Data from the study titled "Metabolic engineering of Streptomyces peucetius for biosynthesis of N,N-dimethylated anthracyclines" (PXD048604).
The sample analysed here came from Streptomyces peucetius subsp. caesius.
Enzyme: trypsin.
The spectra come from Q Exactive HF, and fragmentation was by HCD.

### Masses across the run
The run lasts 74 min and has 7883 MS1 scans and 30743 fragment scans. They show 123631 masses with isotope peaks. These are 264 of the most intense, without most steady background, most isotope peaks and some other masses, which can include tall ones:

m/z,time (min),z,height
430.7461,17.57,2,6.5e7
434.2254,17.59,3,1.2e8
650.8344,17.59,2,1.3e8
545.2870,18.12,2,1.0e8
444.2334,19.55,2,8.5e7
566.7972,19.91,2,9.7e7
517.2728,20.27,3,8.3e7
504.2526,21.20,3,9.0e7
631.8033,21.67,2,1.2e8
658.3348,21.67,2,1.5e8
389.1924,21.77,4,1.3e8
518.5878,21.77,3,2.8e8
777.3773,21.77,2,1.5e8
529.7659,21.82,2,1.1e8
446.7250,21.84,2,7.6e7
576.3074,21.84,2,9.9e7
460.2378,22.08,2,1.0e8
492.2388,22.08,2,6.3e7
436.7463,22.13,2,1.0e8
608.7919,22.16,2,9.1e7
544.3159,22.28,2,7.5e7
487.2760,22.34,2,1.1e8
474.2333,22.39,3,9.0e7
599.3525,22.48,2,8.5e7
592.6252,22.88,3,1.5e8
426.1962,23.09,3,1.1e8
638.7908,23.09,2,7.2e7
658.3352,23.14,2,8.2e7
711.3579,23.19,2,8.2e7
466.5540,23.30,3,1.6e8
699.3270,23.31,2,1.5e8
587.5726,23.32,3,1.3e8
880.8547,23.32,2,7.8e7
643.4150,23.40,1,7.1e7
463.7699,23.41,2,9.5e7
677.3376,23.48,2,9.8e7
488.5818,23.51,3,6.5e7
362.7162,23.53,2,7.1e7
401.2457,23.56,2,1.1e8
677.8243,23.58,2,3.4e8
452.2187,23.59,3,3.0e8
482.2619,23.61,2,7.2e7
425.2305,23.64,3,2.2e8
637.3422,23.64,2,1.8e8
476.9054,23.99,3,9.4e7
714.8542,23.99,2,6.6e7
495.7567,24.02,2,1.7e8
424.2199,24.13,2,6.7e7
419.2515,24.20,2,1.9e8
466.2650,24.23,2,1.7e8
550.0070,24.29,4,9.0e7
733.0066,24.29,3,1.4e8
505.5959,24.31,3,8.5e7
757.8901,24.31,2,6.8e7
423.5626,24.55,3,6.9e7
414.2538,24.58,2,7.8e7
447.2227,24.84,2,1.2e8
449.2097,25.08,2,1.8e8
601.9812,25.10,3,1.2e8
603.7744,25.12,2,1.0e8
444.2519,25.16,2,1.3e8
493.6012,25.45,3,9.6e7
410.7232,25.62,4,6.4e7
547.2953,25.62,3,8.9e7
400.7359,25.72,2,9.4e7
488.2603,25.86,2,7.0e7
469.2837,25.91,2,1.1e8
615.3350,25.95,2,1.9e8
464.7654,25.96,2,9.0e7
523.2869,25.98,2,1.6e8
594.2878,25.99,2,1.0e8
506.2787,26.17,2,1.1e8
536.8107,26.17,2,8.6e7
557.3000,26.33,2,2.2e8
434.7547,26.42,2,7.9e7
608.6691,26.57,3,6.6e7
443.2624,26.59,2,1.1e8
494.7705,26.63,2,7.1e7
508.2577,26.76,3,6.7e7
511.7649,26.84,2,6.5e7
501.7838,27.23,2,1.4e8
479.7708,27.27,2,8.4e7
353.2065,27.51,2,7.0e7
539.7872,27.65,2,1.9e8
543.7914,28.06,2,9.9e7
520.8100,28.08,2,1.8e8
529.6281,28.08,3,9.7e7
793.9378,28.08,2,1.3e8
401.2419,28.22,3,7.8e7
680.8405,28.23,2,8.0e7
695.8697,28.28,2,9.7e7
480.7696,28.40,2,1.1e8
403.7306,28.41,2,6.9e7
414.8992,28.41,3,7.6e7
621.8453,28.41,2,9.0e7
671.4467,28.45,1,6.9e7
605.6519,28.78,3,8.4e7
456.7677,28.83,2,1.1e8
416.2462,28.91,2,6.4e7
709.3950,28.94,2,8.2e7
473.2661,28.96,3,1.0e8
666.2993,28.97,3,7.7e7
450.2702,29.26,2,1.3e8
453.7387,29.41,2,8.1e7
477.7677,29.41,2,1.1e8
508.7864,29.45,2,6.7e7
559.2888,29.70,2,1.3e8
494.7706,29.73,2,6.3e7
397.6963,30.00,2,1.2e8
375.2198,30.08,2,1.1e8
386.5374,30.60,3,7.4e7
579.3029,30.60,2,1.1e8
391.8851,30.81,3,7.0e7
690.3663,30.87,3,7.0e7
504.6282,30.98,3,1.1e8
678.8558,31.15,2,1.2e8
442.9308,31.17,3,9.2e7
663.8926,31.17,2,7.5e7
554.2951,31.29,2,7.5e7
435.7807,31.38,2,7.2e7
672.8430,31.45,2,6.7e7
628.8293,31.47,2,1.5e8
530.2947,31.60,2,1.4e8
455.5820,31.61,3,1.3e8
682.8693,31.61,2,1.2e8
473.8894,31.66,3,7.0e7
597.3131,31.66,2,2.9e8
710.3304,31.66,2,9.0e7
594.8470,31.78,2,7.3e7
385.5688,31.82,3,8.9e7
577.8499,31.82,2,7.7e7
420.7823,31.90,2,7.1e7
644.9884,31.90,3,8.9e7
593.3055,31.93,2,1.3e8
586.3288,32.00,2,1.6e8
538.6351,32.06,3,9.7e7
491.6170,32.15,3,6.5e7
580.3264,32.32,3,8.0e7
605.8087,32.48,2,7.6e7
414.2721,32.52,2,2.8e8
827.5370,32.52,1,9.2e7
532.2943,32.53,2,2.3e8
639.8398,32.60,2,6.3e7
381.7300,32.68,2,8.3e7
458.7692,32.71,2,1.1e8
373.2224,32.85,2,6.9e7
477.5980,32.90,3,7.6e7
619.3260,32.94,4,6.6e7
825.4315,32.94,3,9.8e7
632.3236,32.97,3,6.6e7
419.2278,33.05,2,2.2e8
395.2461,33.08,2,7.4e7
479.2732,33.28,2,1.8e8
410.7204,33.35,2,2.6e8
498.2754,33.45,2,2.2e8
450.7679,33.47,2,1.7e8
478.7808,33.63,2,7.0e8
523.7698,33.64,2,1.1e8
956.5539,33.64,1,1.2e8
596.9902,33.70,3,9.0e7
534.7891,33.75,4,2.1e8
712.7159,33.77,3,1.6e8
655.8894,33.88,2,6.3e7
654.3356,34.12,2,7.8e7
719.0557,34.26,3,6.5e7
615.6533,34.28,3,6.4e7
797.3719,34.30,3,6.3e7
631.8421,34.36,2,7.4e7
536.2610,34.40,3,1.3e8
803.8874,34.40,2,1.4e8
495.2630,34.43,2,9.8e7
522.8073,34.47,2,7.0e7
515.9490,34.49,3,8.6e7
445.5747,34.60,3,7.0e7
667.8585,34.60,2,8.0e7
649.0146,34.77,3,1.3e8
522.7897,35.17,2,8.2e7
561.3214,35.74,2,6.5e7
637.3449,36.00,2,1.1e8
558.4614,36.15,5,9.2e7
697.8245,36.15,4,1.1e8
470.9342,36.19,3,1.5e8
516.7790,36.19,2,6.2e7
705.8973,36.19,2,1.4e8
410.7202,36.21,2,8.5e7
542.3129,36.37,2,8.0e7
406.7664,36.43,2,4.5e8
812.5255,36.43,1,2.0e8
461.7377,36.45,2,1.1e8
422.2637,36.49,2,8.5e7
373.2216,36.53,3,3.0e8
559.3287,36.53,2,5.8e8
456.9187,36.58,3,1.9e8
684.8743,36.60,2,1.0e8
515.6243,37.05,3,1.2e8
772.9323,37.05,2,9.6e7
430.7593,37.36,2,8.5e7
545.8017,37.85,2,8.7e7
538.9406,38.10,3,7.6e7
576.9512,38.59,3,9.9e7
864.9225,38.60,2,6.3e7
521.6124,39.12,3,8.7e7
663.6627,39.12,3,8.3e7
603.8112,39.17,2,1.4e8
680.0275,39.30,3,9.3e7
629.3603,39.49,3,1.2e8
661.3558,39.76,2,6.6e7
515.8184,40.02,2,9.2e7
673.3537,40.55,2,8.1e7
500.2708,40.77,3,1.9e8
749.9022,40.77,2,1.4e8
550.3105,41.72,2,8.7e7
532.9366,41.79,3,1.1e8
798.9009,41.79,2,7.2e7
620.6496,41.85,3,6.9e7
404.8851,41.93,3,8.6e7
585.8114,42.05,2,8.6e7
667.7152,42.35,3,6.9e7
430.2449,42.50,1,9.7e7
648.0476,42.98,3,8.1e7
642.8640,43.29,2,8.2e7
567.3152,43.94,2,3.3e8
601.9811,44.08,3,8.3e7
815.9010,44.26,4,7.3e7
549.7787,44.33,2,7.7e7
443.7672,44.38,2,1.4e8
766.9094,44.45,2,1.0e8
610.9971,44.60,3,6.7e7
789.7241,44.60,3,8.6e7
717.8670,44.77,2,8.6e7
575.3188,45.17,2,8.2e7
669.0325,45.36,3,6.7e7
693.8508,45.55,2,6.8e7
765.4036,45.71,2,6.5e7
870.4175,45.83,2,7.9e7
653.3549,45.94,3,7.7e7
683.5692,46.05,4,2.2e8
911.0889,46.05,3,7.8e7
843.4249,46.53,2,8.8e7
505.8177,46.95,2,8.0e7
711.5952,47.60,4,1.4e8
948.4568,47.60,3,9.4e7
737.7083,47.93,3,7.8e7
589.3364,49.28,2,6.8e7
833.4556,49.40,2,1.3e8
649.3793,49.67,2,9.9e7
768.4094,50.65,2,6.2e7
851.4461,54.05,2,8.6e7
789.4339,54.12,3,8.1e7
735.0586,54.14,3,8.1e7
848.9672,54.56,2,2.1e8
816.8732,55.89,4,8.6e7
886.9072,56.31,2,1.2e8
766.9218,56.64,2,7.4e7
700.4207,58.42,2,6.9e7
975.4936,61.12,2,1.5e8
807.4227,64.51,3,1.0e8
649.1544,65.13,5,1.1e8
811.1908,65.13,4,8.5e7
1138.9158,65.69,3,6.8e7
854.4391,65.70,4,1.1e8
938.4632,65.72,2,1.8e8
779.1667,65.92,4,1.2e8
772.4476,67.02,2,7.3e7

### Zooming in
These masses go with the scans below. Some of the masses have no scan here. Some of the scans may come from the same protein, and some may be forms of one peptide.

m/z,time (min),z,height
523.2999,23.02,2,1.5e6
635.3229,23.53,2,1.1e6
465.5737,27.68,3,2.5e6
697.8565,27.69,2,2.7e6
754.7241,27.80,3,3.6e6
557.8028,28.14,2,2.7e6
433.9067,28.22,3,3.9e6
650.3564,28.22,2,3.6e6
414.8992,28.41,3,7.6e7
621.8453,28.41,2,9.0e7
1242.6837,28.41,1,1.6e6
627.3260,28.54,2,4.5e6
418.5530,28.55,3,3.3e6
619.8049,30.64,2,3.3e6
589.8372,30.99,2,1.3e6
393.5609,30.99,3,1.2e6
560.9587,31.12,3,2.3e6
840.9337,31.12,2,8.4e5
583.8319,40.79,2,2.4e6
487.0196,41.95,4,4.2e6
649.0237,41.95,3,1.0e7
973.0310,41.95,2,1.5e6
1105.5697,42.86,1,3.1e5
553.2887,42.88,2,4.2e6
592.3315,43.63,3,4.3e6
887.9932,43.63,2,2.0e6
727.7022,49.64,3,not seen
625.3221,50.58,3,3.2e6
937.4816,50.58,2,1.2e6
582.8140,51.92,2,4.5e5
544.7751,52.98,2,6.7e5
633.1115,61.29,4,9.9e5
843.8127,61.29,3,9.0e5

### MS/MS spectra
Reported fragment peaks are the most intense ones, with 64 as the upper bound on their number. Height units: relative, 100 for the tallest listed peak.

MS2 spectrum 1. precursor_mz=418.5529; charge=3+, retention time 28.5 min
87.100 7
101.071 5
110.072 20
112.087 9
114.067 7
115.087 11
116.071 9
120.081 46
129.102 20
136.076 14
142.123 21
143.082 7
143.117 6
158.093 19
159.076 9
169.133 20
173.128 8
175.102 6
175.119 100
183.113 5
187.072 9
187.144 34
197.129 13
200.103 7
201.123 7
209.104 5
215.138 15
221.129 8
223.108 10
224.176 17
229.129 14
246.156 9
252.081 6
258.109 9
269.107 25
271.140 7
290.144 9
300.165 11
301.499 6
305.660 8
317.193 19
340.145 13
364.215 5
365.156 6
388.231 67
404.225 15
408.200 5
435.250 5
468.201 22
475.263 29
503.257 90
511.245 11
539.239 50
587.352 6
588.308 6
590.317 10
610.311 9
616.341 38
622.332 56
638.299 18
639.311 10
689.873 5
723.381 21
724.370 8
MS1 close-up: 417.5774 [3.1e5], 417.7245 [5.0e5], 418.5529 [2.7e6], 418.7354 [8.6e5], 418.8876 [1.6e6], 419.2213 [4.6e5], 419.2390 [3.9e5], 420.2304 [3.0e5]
Candidate: MHAQAVIDAAAR
Reliability: confident, 99%
Source protein: IclR family transcriptional regulator NdgR (ndgR, A0ABY6IFK5)
Labelled peaks: immonium Q = 101.07, immonium H = 110.07, immonium R-NH3 = 112.09, int AA-CO = 115.09, int AA = 143.08, y1-NH3 = 158.09, int DA-CO = 159.08, y1 = 175.12, int DA = 187.07, int AQ = 200.10, int HA = 209.10, y2-NH3 = 229.13, y2 = 246.16, int DAA = 258.11, b2 = 269.11, int AQA = 271.14, y3-NH3 = 300.17, y3 = 317.19, b3 = 340.15, y4 = 388.23, int HAQA = 408.20, b4 = 468.20, y5 = 503.26, a5 = 511.25, b5 = 539.24, y6 = 616.34

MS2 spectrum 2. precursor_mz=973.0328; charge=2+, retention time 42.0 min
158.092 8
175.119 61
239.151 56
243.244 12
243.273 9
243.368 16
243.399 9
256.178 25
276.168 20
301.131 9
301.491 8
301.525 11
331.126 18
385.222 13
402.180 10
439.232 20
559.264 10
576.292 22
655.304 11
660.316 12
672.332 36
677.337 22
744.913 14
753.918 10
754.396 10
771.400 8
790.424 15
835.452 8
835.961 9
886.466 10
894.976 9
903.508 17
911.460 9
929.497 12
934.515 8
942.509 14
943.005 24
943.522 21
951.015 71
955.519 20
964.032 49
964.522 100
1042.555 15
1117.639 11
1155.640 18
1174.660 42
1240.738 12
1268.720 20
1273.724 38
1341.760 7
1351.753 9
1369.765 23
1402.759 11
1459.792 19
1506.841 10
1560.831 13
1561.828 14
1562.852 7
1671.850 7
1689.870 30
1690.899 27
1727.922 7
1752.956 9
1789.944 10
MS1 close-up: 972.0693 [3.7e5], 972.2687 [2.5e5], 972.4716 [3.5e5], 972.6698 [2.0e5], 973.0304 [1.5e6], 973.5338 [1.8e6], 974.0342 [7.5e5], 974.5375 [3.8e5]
Candidate: VRETGEVGTLLITHYTR
Reliability: confident, 99%
Labelled peaks: y1-NH3 = 158.09, y1 = 175.12, b2-NH3 = 239.15, b2 = 256.18, y2 = 276.17, int HY = 301.13, b3 = 385.22, int THY = 402.18, y3 = 439.23, y4-NH3 = 559.26, y4 = 576.29, b6-NH3 = 655.30, y5-NH3 = 660.32, b6 = 672.33, y5 = 677.34, b14-H2O++ = 744.91, b14++ = 753.92, b7 = 771.40, y6 = 790.42, b15++ = 835.45, b15++ M+1 = 835.96, y7 = 903.51, b9-H2O = 911.46, precursor-H2O++ = 964.03, precursor-NH3++ = 964.52, b10 = 1042.56, y9 = 1117.64, b11 = 1155.64, y10 = 1174.66, b12 = 1268.72, y11 = 1273.72, b13-H2O = 1351.75, b13 = 1369.77, y12 = 1402.76, y13 = 1459.79, b14 = 1506.84, y14 = 1560.83, y14 M+1 = 1561.83, y15 = 1689.87

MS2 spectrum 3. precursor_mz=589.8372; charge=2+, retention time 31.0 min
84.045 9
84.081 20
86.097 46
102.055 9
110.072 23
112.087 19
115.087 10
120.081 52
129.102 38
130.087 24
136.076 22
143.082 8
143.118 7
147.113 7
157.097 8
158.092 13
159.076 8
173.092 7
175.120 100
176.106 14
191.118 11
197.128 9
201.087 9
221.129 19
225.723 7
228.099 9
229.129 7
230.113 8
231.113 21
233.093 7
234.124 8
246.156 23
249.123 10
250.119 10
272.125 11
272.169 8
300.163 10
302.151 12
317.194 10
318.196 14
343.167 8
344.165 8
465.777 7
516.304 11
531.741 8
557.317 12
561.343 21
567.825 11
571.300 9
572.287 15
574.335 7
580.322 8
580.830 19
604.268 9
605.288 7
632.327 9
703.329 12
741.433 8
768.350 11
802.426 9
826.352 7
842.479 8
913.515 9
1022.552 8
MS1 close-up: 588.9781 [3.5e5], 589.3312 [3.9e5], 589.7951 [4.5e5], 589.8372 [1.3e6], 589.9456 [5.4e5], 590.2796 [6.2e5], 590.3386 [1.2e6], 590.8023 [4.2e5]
Candidate: FTATALSGVRR
Reliability: fairly confident, 90%
Source protein: IclR family transcriptional regulator NdgR (ndgR, A0ABY6IFK5)
Labelled peaks: immonium L/I = 86.10, immonium R-NH3 = 112.09, immonium F = 120.08, y1-NH3 = 158.09, y1 = 175.12, a2 = 221.13, b2-H2O = 231.11, b2 = 249.12, b3-H2O = 302.15, y9++ = 465.78, y10++ = 516.30, y5-NH3 = 557.32, y5 = 574.34, precursor-H2O++ = 580.83, y7-NH3 = 741.43, y8-NH3 = 842.48, y9-NH3 = 913.52

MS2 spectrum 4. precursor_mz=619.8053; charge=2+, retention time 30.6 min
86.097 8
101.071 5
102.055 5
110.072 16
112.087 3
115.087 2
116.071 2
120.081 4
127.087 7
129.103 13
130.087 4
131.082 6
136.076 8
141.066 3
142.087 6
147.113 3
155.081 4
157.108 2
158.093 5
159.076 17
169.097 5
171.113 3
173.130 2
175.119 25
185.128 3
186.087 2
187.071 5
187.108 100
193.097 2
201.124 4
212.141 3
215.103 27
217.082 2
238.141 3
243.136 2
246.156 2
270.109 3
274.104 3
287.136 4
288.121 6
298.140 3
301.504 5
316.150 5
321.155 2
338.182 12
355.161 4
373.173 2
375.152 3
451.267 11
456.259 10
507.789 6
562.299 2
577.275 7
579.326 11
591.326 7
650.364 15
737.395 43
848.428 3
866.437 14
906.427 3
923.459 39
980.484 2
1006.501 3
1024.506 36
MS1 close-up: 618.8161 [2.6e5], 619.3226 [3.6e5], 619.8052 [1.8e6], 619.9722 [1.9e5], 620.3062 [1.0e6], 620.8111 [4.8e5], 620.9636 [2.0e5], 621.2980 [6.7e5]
Candidate: DVTGESAQLYR
Reliability: confident, 99%
Source protein: IclR family transcriptional regulator NdgR (ndgR, A0ABY6IFK5)
Labelled peaks: immonium L/I = 86.10, immonium Q = 101.07, immonium E = 102.06, immonium R-NH3 = 112.09, int TG-CO = 131.08, immonium Y = 136.08, int TG-H2O = 141.07, y1-H2O = 157.11, y1-NH3 = 158.09, int TG = 159.08, int VT-CO = 173.13, y1 = 175.12, int GE = 187.07, a2 = 187.11, int VT = 201.12, b2 = 215.10, int ES = 217.08, int TGE-H2O = 270.11, int GES = 274.10, int SAQ = 287.14, int TGE = 288.12, b3-H2O = 298.14, b3 = 316.15, y2-NH3 = 321.16, y2 = 338.18, b4-H2O = 355.16, b4 = 373.17, int TGES = 375.15, y3 = 451.27, y4 = 579.33, y5 = 650.36, y6 = 737.40, y7-H2O = 848.43, y7 = 866.44, y8-NH3 = 906.43, y8 = 923.46, y9-H2O = 1006.50, y9 = 1024.51

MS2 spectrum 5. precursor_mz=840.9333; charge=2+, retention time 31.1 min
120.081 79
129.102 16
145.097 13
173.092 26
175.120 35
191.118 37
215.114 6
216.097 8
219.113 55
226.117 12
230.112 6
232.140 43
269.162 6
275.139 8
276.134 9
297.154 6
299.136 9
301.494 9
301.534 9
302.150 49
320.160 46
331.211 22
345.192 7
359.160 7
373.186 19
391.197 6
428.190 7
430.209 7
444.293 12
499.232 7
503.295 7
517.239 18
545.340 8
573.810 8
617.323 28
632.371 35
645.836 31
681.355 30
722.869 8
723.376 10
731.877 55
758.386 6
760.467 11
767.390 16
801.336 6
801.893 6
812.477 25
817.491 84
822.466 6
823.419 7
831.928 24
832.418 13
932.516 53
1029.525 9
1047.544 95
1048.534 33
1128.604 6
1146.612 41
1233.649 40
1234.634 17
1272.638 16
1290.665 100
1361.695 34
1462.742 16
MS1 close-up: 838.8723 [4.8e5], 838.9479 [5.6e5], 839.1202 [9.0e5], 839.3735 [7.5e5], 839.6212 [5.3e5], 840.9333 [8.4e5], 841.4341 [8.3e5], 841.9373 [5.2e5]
Candidate: FATAGSVDDGKSTLVGR
Reliability: confident, 99%
Source protein: sulfate adenylyltransferase (OGH68_29610, A0ABY6IEA2)
Labelled peaks: immonium F = 120.08, int AT-CO = 145.10, int AT = 173.09, y1 = 175.12, a2 = 191.12, y2-NH3 = 215.11, int AGS = 216.10, b2 = 219.11, int TAG = 230.11, y2 = 232.14, b3-H2O = 302.15, b3 = 320.16, y3 = 331.21, b4-H2O = 373.19, b4 = 391.20, b5-H2O = 430.21, y4 = 444.29, b6-H2O = 517.24, y5 = 545.34, y11++ = 573.81, y12++ = 617.32, y6 = 632.37, y13++ = 645.84, y14++ = 681.36, y15-H2O++ = 722.87, y15-H2O++ M+1 = 723.38, y15++ = 731.88, y16-H2O++ = 758.39, y7 = 760.47, y16++ = 767.39, y8 = 817.49, precursor-H2O++ = 831.93, precursor-NH3++ = 832.42, y9 = 932.52, y10-H2O = 1029.53, y10 = 1047.54, y11-H2O = 1128.60, y11 = 1146.61, y12 = 1233.65, y13 = 1290.67, y14 = 1361.70, y15 = 1462.74

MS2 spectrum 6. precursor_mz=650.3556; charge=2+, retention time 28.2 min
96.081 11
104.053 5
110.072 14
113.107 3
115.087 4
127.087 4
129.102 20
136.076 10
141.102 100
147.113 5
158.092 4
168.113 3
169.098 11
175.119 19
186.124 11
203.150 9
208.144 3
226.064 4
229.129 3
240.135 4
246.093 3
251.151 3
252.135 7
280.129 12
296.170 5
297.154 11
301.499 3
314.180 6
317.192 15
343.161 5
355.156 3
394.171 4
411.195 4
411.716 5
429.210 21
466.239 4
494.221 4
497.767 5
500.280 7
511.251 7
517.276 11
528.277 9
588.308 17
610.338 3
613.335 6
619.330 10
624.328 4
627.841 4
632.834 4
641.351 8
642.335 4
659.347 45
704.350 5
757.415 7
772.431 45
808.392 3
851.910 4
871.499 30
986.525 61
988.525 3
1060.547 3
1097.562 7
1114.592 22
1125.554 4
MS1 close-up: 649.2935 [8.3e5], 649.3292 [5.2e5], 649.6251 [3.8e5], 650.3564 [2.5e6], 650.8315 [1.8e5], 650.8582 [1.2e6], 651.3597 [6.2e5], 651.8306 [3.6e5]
Candidate: (cam)-KQDVIAAAEAAR
Reliability: fairly confident, 85%
Lower-ranked matches: K(cam)QDVIAAAEAAR, doubtful, 5%
Labelled peaks (best match): y1-NH3 = 158.09, y1 = 175.12, b1 = 186.12, y2-NH3 = 229.13, b2-H2O = 296.17, b2-NH3 = 297.15, b2 = 314.18, y3 = 317.19, int QDV = 343.16, b3-H2O = 411.20, b3 = 429.21, a4 = 500.28, b4-NH3 = 511.25, y5 = 517.28, b4 = 528.28, y6 = 588.31, b5-NH3 = 624.33, y7 = 659.35, y8 = 772.43, y9 = 871.50, y10 = 986.53, y11-NH3 = 1097.56, y11 = 1114.59

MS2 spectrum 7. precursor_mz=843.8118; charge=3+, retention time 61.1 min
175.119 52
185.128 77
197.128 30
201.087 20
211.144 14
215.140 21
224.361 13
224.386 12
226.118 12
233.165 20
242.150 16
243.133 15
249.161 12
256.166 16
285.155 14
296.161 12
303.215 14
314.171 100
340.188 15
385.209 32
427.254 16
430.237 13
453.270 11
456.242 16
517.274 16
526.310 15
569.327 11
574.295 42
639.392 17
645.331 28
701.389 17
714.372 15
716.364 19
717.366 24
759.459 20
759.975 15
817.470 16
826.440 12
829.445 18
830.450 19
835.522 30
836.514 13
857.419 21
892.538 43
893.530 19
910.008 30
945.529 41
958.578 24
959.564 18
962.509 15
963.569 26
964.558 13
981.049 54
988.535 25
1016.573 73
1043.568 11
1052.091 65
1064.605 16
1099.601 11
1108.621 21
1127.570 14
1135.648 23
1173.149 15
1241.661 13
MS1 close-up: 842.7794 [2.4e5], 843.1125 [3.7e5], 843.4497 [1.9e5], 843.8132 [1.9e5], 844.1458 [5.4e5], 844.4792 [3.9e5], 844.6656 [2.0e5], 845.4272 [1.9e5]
Candidate: LAELAAAAGEDRLLATAGPVLTHLR
Reliability: confident, 99%
Source protein: IclR family transcriptional regulator NdgR (ndgR, A0ABY6IFK5)
Labelled peaks: y1 = 175.12, b2 = 185.13, int PV = 197.13, int AE = 201.09, int LT = 215.14, int AGP = 226.12, int EL = 243.13, int LAA = 256.17, int AAAA = 285.16, b3-H2O = 296.16, b3 = 314.17, int AELA = 385.21, b4 = 427.25, y4 = 526.31, b6 = 569.33, y5 = 639.39, y14++ = 759.46, y7 = 835.52, y8 = 892.54, y17++ = 910.01, y18++ = 945.53, y9 = 963.57, y19++ = 981.05, y20++ = 1016.57, y21-NH3++ = 1043.57, y21++ = 1052.09, y10 = 1064.61, y22++ = 1108.62, y11 = 1135.65, y23++ = 1173.15

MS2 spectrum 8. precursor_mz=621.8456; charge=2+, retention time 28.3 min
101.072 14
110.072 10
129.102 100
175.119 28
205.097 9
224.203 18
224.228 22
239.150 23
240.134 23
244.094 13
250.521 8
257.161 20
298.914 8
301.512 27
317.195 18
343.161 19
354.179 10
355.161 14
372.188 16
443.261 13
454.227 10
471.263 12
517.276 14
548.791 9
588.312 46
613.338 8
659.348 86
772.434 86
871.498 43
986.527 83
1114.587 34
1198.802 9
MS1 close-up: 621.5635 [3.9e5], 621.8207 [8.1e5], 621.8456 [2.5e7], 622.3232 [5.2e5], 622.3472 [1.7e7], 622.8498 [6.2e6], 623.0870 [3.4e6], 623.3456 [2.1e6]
Compared with scan 6, this peptide measures about 57.02 Da lighter. Shared peaks include that scan's y3, y5, y6, y7, y8, y9, y10 and y11. Moved by the same mass: that scan's b2 to 257.16, b3 to 372.19.
Candidate: KQDVIAAAEAAR
Reliability: confident, 99%
Labelled peaks: immonium Q = 101.07, y1 = 175.12, b2-H2O = 239.15, b2-NH3 = 240.13, int QD = 244.09, b2 = 257.16, y3 = 317.20, int QDV = 343.16, b3-H2O = 354.18, b3-NH3 = 355.16, b3 = 372.19, b4-NH3 = 454.23, y5 = 517.28, y11-H2O++ = 548.79, y6 = 588.31, y7 = 659.35, y8 = 772.43, y9 = 871.50, y10 = 986.53, y11 = 1114.59

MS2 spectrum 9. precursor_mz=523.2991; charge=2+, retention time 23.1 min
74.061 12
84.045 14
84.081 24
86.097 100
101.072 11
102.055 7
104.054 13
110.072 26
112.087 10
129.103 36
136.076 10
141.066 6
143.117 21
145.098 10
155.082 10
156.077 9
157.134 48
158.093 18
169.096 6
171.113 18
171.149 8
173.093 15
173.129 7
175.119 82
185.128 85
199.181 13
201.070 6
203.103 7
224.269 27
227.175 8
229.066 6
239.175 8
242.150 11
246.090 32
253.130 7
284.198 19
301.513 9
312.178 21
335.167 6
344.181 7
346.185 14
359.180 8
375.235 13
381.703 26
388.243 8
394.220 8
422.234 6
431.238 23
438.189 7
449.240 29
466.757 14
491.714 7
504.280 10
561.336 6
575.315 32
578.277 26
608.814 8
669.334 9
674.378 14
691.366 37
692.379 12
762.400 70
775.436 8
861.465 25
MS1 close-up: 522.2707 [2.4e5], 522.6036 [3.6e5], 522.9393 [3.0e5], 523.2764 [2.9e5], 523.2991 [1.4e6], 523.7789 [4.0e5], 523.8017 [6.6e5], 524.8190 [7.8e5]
Candidate: LAVALEHHR
Reliability: confident, 99%
Source protein: IclR family transcriptional regulator NdgR (ndgR, A0ABY6IFK5)
Labelled peaks: immonium E-H2O = 84.05, immonium L/I = 86.10, immonium E = 102.06, immonium H = 110.07, immonium R-NH3 = 112.09, int AV-CO = 143.12, a2 = 157.13, y1-NH3 = 158.09, int AV = 171.11, y1 = 175.12, b2 = 185.13, int AVA = 242.15, b3 = 284.20, y2 = 312.18, y5++ = 346.19, y6++ = 381.70, y7-H2O++ = 422.23, y7++ = 431.24, y3 = 449.24, y8++ = 466.76, y4 = 578.28, y5 = 691.37, y6 = 762.40, y7 = 861.47

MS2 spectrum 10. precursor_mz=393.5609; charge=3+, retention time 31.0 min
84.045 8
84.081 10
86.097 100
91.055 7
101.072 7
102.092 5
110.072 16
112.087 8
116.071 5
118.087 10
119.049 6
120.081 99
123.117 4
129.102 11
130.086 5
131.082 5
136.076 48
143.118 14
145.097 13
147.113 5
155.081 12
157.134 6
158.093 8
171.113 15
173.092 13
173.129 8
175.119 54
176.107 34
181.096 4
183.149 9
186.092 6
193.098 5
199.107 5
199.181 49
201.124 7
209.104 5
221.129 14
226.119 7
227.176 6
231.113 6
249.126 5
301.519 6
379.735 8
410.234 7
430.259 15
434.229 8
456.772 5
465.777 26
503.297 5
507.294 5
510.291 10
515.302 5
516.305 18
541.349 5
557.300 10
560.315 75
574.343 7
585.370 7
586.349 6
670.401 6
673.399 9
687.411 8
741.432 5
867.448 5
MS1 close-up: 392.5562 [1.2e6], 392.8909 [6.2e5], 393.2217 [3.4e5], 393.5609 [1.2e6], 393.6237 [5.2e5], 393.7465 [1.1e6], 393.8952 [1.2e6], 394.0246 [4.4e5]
Same neutral mass as scan 3, at another charge and at about the same time. Recurring here: scan 3's b2, y1, y5, y9++ and y10++.
Candidate: FTATALSGVRR
Reliability: confident, 99%
Source protein: IclR family transcriptional regulator NdgR (ndgR, A0ABY6IFK5)
Labelled peaks: immonium L/I = 86.10, immonium R-NH3 = 112.09, immonium F = 120.08, int TA-CO = 145.10, int TA-H2O = 155.08, y1-NH3 = 158.09, int TA = 173.09, int LS-CO = 173.13, y1 = 175.12, int LS = 201.12, a2 = 221.13, b2-H2O = 231.11, b2 = 249.13, y7++ = 379.74, y8++ = 430.26, y9-H2O++ = 456.77, y9++ = 465.78, y10-H2O++ = 507.29, y10++ = 516.31, y5 = 574.34, y6-NH3 = 670.40, y7-NH3 = 741.43

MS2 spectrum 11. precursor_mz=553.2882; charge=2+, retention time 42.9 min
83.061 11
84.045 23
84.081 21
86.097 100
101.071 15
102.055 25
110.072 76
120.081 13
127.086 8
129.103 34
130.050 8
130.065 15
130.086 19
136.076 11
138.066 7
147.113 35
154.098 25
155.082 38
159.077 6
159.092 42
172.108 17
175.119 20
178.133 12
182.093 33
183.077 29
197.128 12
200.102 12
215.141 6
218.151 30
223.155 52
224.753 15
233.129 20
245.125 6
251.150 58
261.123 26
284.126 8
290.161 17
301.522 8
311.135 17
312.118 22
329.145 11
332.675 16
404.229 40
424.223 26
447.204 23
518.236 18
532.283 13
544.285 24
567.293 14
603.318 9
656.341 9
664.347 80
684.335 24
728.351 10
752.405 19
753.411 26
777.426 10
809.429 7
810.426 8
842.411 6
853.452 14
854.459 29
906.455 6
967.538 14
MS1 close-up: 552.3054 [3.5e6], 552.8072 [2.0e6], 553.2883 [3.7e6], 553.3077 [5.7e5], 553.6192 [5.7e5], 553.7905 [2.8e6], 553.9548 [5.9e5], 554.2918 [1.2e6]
Candidate: QAELPYWAK
Reliability: confident, 99%
Labelled peaks: immonium E-H2O = 84.05, immonium K-NH3 = 84.08, immonium L/I = 86.10, a1 = 101.07, immonium E = 102.06, y1-H2O = 129.10, y1-NH3 = 130.09, immonium Y = 136.08, y1 = 147.11, immonium W = 159.09, a2 = 172.11, b2-H2O = 182.09, b2-NH3 = 183.08, b2 = 200.10, y2 = 218.15, int PY-CO = 233.13, int PY = 261.12, b3-H2O = 311.14, b3-NH3 = 312.12, b3 = 329.15, y5++ = 332.68, y3 = 404.23, b4-H2O = 424.22, int PYW = 447.20, int PYWA = 518.24, precursor-H2O++ = 544.29, y4 = 567.29, y5 = 664.35, b6-H2O = 684.34, y6 = 777.43

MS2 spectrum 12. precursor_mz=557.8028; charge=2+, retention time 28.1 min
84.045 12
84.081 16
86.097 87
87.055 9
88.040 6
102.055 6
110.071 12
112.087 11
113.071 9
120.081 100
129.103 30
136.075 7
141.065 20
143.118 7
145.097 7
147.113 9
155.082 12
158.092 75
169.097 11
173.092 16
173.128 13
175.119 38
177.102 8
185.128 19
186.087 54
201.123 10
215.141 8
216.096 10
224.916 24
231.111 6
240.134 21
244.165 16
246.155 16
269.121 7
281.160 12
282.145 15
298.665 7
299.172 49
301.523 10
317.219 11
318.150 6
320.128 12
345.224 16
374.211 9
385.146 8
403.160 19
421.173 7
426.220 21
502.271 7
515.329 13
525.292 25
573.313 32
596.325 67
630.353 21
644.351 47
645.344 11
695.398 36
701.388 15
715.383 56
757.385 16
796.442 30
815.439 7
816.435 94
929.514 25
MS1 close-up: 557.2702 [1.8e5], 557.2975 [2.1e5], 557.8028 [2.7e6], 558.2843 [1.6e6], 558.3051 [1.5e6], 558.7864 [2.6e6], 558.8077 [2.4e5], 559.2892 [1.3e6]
Candidate: NALTAAAQQAR
Reliability: confident, 99%
Source protein: histidine kinase (OGH68_24765, A0ABY6IBI3)
Labelled peaks: immonium Q-NH3 = 84.05, immonium L/I = 86.10, a1 = 87.06, immonium R-NH3 = 112.09, int TA-CO = 145.10, int TA-H2O = 155.08, a2 = 158.09, int TA = 173.09, y1 = 175.12, int AL = 185.13, b2 = 186.09, y2 = 246.16, b3-H2O = 281.16, b3-NH3 = 282.15, b3 = 299.17, y3 = 374.21, y4 = 502.27, y5 = 573.31, y6 = 644.35, y7 = 715.38, y8 = 816.44, y9 = 929.51
Likely also present: EATNADAVLGR (2+, m/z 558.79): y3 = 345.22, y5 = 515.33, y6 = 630.35, y8 = 815.44

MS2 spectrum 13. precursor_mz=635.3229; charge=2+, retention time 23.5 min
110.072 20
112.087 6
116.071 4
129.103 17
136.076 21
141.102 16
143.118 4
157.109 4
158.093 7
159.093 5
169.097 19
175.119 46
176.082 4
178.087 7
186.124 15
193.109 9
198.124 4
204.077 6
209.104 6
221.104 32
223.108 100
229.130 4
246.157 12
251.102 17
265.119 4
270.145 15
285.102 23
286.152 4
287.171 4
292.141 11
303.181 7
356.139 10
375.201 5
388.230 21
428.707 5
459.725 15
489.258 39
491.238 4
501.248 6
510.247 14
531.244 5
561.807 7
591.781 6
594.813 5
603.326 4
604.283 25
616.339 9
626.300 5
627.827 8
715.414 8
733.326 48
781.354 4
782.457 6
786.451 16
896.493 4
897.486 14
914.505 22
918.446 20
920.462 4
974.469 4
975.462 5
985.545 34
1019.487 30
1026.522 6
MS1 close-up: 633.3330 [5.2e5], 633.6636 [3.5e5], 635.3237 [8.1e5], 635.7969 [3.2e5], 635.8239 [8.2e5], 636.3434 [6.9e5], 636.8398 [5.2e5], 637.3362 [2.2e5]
Compared with scan 1, this peptide measures about 15.99 Da heavier. Shared peaks include scan 1's y1, y2, y4 and y6. Shifted by that mass: that scan's b2 to 285.10, b3 to 356.14.
Candidate: M(ox)HAQAVIDAAAR
Reliability: confident, 99%
Source protein: IclR family transcriptional regulator NdgR (ndgR, A0ABY6IFK5)
Labelled peaks: immonium H = 110.07, immonium R-NH3 = 112.09, y1-H2O = 157.11, y1-NH3 = 158.09, y1 = 175.12, b2-CH4SO = 221.10, y2-NH3 = 229.13, y2 = 246.16, b2 = 285.10, b3-CH4SO = 292.14, b3 = 356.14, y4 = 388.23, b5-CH4SO = 491.24, y11++ = 561.81, precursor-CH4SO++ = 603.33, y6 = 616.34, y7 = 715.41, y8 = 786.45, y9-H2O = 896.49, y9-NH3 = 897.49, y9 = 914.51, y10 = 985.55

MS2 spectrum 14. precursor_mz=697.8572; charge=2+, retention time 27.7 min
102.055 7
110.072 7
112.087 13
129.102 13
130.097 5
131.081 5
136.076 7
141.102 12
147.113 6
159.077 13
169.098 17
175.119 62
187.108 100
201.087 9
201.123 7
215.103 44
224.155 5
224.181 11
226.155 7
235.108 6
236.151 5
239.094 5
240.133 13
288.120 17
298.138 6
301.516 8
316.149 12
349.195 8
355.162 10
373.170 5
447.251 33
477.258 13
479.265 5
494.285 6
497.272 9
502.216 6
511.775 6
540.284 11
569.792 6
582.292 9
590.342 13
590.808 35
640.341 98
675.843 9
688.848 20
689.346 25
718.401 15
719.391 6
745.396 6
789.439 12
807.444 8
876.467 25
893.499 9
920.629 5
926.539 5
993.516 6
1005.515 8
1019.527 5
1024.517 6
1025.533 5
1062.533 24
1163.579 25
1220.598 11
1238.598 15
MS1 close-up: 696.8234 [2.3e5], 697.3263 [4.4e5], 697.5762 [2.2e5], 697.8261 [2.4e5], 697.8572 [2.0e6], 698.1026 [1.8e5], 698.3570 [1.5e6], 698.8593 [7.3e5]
Against scan 4, this peptide measures about 156.10 Da heavier. Shared peaks include scan 4's b2, b3, b4 and y1. Shifted by that mass: scan 4's y2 to 494.29 (y3 here), y6 to 893.50 (y7 here).
Candidate: DVTGESAQLYRR
Reliability: confident, 99%
Source protein: IclR family transcriptional regulator NdgR (ndgR, A0ABY6IFK5)
Labelled peaks: immonium E = 102.06, immonium R-NH3 = 112.09, int TG-CO = 131.08, immonium Y = 136.08, int TG = 159.08, y1 = 175.12, a2 = 187.11, int VT = 201.12, b2 = 215.10, int TGE = 288.12, b3-H2O = 298.14, b3 = 316.15, b4-H2O = 355.16, b4 = 373.17, y7++ = 447.25, y3-NH3 = 477.26, y3 = 494.29, b5 = 502.22, y8++ = 511.78, y9++ = 540.28, y10-NH3++ = 582.29, y4-NH3 = 590.34, y10++ = 590.81, y11++ = 640.34, precursor-H2O++ = 688.85, precursor-NH3++ = 689.35, y5-NH3 = 718.40, y6-NH3 = 789.44, y7-NH3 = 876.47, y7 = 893.50, y8-NH3 = 1005.52, y9-NH3 = 1062.53, y10-NH3 = 1163.58, b11 = 1220.60

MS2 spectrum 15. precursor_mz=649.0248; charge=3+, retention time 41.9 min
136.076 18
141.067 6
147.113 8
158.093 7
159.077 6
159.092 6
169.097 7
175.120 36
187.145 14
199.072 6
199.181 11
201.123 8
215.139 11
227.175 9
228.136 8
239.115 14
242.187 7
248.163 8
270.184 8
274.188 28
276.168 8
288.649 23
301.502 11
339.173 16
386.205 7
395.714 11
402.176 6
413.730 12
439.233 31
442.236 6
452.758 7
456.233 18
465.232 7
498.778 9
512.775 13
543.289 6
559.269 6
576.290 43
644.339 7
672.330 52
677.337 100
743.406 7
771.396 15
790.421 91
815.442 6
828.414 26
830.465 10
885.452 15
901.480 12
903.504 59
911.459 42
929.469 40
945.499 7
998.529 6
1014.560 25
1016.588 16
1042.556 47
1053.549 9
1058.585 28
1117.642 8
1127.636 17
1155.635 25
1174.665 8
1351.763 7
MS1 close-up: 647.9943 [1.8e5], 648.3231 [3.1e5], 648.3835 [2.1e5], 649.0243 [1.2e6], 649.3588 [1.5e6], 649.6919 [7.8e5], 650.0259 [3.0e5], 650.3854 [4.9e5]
Same neutral mass as scan 2, at another charge and at about the same time. The peaks in common include scan 2's y2, y3, y4, y5, y6, y7, y9 and y10.
Candidate: VRETGEVGTLLITHYTR
Reliability: confident, 99%
Labelled peaks: immonium Y = 136.08, int TG-H2O = 141.07, y1-NH3 = 158.09, int TG = 159.08, y1 = 175.12, int TL-CO = 187.15, int LL-CO = 199.18, int TL = 215.14, int LL = 227.18, int TH = 239.12, y2 = 276.17, y4++ = 288.65, y5++ = 339.17, b7++ = 386.21, y6++ = 395.71, int THY = 402.18, y3 = 439.23, b9-H2O++ = 456.23, b9++ = 465.23, b10-H2O++ = 512.78, b5 = 543.29, y4-NH3 = 559.27, y4 = 576.29, a6 = 644.34, b6 = 672.33, y5 = 677.34, a7 = 743.41, b7 = 771.40, y6 = 790.42, b8 = 828.41, a9 = 901.48, y7 = 903.50, b9-H2O = 911.46, b9 = 929.47, a10 = 1014.56, y8 = 1016.59, b10 = 1042.56, y9 = 1117.64, a11 = 1127.64, b11 = 1155.64, y10 = 1174.67, b13-H2O = 1351.76

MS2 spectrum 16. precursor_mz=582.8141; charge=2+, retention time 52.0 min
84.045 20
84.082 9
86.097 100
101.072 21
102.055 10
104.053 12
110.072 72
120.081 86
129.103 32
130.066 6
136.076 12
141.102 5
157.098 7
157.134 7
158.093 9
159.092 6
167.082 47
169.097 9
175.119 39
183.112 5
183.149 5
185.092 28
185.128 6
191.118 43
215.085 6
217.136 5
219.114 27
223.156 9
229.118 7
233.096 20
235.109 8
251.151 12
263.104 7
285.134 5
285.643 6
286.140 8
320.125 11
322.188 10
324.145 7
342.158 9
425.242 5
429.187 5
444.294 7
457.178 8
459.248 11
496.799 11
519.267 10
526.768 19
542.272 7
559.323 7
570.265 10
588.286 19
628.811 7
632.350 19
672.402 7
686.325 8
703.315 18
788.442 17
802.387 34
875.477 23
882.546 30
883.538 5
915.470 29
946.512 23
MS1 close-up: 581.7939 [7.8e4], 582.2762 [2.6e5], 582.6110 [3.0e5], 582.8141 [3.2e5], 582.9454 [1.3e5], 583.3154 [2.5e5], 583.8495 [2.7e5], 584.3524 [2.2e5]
Candidate: AFASGVLASWR
Reliability: confident, 99%
Source protein: SpoIIE family protein phosphatase (OGH68_17240, A0ABY6I7T9)
Labelled peaks: immonium L/I = 86.10, immonium F = 120.08, y1-NH3 = 158.09, immonium W = 159.09, y1 = 175.12, a2 = 191.12, b2 = 219.11, y4 = 519.27, y5 = 632.35, y7 = 788.44, y8 = 875.48, y9 = 946.51
Likely also present: EMLDGFHLVDEHFR (3+, m/z 582.28): y2 = 322.19, y3 = 459.25, y4 = 588.29, y5 = 703.32, y6 = 802.39, y7 = 915.47

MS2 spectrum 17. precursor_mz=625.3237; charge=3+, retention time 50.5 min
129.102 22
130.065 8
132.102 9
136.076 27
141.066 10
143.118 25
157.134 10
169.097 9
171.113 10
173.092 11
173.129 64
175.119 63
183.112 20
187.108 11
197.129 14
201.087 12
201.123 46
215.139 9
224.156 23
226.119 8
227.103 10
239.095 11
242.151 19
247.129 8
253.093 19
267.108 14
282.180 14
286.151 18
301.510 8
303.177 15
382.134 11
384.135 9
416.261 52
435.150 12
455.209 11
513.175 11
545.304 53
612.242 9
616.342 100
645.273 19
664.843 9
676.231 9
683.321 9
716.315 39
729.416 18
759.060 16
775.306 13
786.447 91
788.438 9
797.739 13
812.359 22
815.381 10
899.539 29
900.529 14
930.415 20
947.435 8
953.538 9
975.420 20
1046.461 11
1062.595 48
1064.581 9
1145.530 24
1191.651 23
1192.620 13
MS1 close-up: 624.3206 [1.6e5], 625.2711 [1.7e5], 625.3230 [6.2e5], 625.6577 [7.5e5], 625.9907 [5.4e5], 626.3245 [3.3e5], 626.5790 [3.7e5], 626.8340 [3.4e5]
Candidate: VTVMDHEYLGLAELQR
Reliability: confident, 99%
Labelled peaks: immonium Y = 136.08, int LG-CO = 143.12, int LG = 171.11, int AE-CO = 173.09, a2 = 173.13, y1 = 175.12, b2-H2O = 183.11, int AE = 201.09, b2 = 201.12, int LQ = 242.15, int DH = 253.09, int HE = 267.11, b3-H2O = 282.18, y2-NH3 = 286.15, y2 = 303.18, int DHE = 382.13, int MDH = 384.14, y3 = 416.26, int MDHE = 513.18, y4 = 545.30, y5 = 616.34, b6 = 683.32, y7 = 786.45, b7 = 812.36, y8 = 899.54, a8 = 947.44, b8 = 975.42, y9 = 1062.60, b10 = 1145.53

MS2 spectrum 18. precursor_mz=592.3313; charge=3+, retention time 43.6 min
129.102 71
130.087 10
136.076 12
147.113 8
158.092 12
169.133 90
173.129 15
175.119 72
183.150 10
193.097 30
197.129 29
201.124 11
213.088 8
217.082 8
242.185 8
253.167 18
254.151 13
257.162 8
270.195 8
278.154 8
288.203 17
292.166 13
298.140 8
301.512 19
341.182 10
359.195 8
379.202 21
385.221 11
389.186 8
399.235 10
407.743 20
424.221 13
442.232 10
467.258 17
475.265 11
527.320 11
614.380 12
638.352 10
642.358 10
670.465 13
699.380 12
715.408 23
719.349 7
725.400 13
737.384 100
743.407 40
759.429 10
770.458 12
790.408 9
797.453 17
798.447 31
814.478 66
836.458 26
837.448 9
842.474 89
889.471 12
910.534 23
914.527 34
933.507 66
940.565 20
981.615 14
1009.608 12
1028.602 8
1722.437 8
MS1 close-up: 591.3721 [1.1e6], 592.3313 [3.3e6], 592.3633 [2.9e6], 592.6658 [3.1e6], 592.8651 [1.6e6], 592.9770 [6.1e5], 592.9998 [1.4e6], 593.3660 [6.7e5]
Candidate: LSGLRDTVPVGSTLTMK
Reliability: confident, 99%
Source protein: IclR family transcriptional regulator NdgR (ndgR, A0ABY6IFK5)
Labelled peaks: y1-H2O = 129.10, y1-NH3 = 130.09, y1 = 147.11, a2 = 173.13, b2 = 201.12, int PVG = 254.15, y2 = 278.15, int PVGS = 341.18, int GSTL = 359.20, y3 = 379.20, int PVGST = 442.23, y9++ = 467.26, y4-NH3 = 475.27, b6 = 642.36, a7 = 715.41, b7-H2O = 725.40, y7 = 737.38, b7 = 743.41, y14++ = 759.43, a8 = 814.48, y8 = 836.46, b8 = 842.47, y9 = 933.51
Likely also present: IRDEVLALVR (2+, m/z 592.36): y1 = 175.12, b2 = 270.20, b3 = 385.22, y6 = 670.47, b7 = 797.45, b8 = 910.53, y8 = 914.53, b9 = 1009.61

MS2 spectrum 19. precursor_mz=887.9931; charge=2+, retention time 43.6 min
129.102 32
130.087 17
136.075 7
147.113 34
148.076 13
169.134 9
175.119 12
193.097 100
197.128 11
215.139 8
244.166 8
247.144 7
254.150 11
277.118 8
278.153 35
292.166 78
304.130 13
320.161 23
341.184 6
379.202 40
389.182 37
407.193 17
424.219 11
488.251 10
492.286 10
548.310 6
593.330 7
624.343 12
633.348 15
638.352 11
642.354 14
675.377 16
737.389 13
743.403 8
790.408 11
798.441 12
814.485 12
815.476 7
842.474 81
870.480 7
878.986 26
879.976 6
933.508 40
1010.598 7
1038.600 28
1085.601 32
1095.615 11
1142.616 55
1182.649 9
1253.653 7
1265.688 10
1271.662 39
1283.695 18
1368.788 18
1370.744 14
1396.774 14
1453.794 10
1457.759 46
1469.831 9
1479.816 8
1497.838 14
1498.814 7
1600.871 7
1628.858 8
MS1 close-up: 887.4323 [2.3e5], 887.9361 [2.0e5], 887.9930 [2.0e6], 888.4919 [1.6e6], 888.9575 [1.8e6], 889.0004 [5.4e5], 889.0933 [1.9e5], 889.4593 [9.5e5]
The same neutral mass as scan 18, in a different charge state and at about the same time. Shared peaks include scan 18's b6, b7, b8, y1, y2, y3, y7 and y9.
Candidate: LSGLRDTVPVGSTLTMK
Reliability: confident, 99%
Source protein: IclR family transcriptional regulator NdgR (ndgR, A0ABY6IFK5)
Labelled peaks: y1-H2O = 129.10, y1-NH3 = 130.09, y1 = 147.11, int PVG = 254.15, y2 = 278.15, int PVGS = 341.18, y3 = 379.20, y4 = 492.29, b11++ = 548.31, y5 = 593.33, b6-H2O = 624.34, b13-H2O++ = 633.35, b6 = 642.35, y7 = 737.39, b7 = 743.40, b8 = 842.47, precursor-H2O++ = 878.99, y9 = 933.51, a10 = 1010.60, b10 = 1038.60, b11 = 1095.62, b12 = 1182.65, b13-H2O = 1265.69, b13 = 1283.70, a14 = 1368.79, b14 = 1396.77, a15 = 1469.83, b15-H2O = 1479.82, b15 = 1497.84, a16 = 1600.87, b16 = 1628.86

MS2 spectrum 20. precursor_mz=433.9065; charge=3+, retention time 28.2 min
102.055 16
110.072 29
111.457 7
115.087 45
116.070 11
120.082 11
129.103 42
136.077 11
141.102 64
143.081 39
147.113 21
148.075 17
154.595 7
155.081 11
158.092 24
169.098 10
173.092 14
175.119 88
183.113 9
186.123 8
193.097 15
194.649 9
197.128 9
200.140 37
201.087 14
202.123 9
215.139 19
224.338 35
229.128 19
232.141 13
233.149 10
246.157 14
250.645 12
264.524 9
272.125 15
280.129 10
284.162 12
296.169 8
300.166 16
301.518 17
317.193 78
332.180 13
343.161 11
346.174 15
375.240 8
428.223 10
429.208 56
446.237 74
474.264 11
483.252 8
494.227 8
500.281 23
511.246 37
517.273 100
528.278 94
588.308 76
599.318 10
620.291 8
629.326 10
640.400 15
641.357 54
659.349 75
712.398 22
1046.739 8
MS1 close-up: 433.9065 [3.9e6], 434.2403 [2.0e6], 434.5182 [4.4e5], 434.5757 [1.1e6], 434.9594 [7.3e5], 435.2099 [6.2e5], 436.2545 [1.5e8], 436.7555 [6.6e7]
Same neutral mass as scan 6, at another charge and at about the same time. Shared peaks include that scan's b1, b3, b4, y1, y3, y5, y6 and y7.
Candidate: (cam)-KQDVIAAAEAAR
Reliability: leaning, 70%
Lower-ranked matches: K(cam)QDVIAAAEAAR, doubtful, 10%; other, doubtful, 20%
Labelled peaks (best match): immonium E = 102.06, int AA-CO = 115.09, int AA = 143.08, y1-NH3 = 158.09, int AE-CO = 173.09, y1 = 175.12, b1 = 186.12, int AE = 201.09, y2-NH3 = 229.13, y2 = 246.16, int AAE = 272.13, b2-H2O = 296.17, y3-NH3 = 300.17, y3 = 317.19, int QDV = 343.16, y4-H2O = 428.22, b3 = 429.21, y4 = 446.24, b9-H2O++ = 483.25, a4 = 500.28, b4-NH3 = 511.25, y5 = 517.27, b4 = 528.28, y6 = 588.31, b5 = 641.36, y7 = 659.35, b6 = 712.40

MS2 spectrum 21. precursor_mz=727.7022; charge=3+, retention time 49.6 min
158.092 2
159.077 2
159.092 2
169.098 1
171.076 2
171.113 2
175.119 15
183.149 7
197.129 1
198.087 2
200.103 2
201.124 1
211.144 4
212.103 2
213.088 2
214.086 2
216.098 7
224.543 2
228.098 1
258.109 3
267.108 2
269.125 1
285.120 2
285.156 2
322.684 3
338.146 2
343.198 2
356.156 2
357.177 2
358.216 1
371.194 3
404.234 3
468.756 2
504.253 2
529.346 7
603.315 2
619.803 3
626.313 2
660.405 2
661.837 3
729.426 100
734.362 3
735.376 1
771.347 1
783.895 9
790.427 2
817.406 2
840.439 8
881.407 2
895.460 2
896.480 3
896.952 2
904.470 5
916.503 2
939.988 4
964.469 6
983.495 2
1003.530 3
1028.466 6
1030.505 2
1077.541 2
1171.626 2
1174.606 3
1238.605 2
Candidate: AGSSAQILMAWEEPERLHR
Reliability: confident, 99%
Source protein: IclR family transcriptional regulator NdgR (ndgR, A0ABY6IFK5)
Labelled peaks: y1-NH3 = 158.09, immonium W = 159.09, y1 = 175.12, b3-H2O = 198.09, b3 = 216.10, b4-H2O = 285.12, b5-H2O = 356.16, int ILM = 358.22, y6++ = 404.23, y7++ = 468.76, y9++ = 626.31, y10++ = 661.84, y12++ = 783.90, y6-NH3 = 790.43, y13++ = 840.44, y14-H2O++ = 895.46, y14++ = 904.47, y15++ = 939.99, y16++ = 983.50

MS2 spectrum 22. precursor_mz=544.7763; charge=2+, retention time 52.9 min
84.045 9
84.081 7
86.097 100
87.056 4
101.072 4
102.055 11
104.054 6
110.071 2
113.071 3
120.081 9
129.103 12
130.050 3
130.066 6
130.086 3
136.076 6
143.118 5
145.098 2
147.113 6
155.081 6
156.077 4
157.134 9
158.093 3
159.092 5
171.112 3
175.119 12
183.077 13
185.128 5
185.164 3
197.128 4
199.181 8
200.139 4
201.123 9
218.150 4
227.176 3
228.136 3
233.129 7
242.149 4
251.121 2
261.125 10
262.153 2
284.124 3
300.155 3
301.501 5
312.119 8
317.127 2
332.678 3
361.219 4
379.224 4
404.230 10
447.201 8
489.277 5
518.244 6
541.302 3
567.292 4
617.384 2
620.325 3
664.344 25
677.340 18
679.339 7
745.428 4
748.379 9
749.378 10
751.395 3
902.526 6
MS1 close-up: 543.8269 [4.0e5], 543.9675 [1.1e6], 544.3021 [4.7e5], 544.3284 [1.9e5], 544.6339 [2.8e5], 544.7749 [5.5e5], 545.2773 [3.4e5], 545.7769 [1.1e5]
Relative to scan 11, the neutral mass is about 17.02 Da lighter. Recurring here: that scan's y1, y2, y3, y4, y5 and y5++. Shifted by that mass: that scan's b2 to 183.08, b3 to 312.12.
Candidate: (pyro)-QAELPYWAK
Reliability: confident, 99%
Labelled peaks: a1 = 84.05, immonium K-NH3 = 84.08, immonium L/I = 86.10, immonium Q = 101.07, immonium E = 102.06, y1-H2O = 129.10, y1-NH3 = 130.09, immonium Y = 136.08, y1 = 147.11, a2 = 155.08, immonium W = 159.09, b2 = 183.08, y2-H2O = 200.14, y2-NH3 = 201.12, y2 = 218.15, int PY-CO = 233.13, int PY = 261.13, a3 = 284.12, b3 = 312.12, y5++ = 332.68, y3 = 404.23, int PYW = 447.20, int PYWA = 518.24, y4 = 567.29, y5 = 664.34
Likely also present: ILGEAGLNIAGMQVSR (3+, m/z 543.63): y1 = 175.12, b2 = 227.18, y2 = 262.15, y3 = 361.22, y4 = 489.28, b6 = 541.30, y6 = 677.34, y7 = 748.38

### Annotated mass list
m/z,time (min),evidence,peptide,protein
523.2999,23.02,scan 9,LAVALEHHR,ndgR
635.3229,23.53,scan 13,M(ox)HAQAVIDAAAR,ndgR
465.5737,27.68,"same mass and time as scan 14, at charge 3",DVTGESAQLYRR,ndgR
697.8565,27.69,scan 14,DVTGESAQLYRR,ndgR
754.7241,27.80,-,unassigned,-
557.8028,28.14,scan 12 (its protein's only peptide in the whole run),NALTAAAQQAR,histidine kinase (A0ABY6IBI3) (rests on one peptide)
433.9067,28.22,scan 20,(cam)-KQDVIAAAEAAR (site uncertain),-
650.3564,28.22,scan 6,(cam)-KQDVIAAAEAAR (site uncertain),-
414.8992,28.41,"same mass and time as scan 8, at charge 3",KQDVIAAAEAAR,-
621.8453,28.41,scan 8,KQDVIAAAEAAR,-
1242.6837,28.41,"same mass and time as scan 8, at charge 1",KQDVIAAAEAAR,-
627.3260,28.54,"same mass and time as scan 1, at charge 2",MHAQAVIDAAAR,ndgR
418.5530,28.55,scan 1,MHAQAVIDAAAR,ndgR
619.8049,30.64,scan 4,DVTGESAQLYR,ndgR
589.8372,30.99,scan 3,FTATALSGVRR,ndgR
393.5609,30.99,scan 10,FTATALSGVRR,ndgR
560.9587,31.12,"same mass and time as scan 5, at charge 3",FATAGSVDDGKSTLVGR,sulfate adenylyltransferase (A0ABY6IEA2)
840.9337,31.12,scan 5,FATAGSVDDGKSTLVGR,sulfate adenylyltransferase (A0ABY6IEA2)
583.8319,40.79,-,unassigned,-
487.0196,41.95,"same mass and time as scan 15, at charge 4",VRETGEVGTLLITHYTR,-
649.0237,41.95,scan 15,VRETGEVGTLLITHYTR,-
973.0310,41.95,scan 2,VRETGEVGTLLITHYTR,-
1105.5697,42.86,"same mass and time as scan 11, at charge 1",QAELPYWAK,-
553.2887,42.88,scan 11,QAELPYWAK,-
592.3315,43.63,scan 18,LSGLRDTVPVGSTLTMK,ndgR
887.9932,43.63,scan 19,LSGLRDTVPVGSTLTMK,ndgR
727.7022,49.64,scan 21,AGSSAQILMAWEEPERLHR,ndgR
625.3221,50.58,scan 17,VTVMDHEYLGLAELQR,-
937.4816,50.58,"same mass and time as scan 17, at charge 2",VTVMDHEYLGLAELQR,-
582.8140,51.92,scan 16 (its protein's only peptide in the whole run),AFASGVLASWR,SpoIIE family protein phosphatase (A0ABY6I7T9) (rests on one peptide)
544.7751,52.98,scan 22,(pyro)-QAELPYWAK,-
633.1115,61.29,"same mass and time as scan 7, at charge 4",LAELAAAAGEDRLLATAGPVLTHLR,ndgR
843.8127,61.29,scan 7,LAELAAAAGEDRLLATAGPVLTHLR,ndgR

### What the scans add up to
- Scans 1, 3, 4, 7, 9, 10, 13, 14, 18, 19 and 21: 8 peptides of IclR family transcriptional regulator NdgR (ndgR, A0ABY6IFK5). These scans cover residues 44-52, 68-104, 118-153, 160-170 and 218-229 of its 238 residues.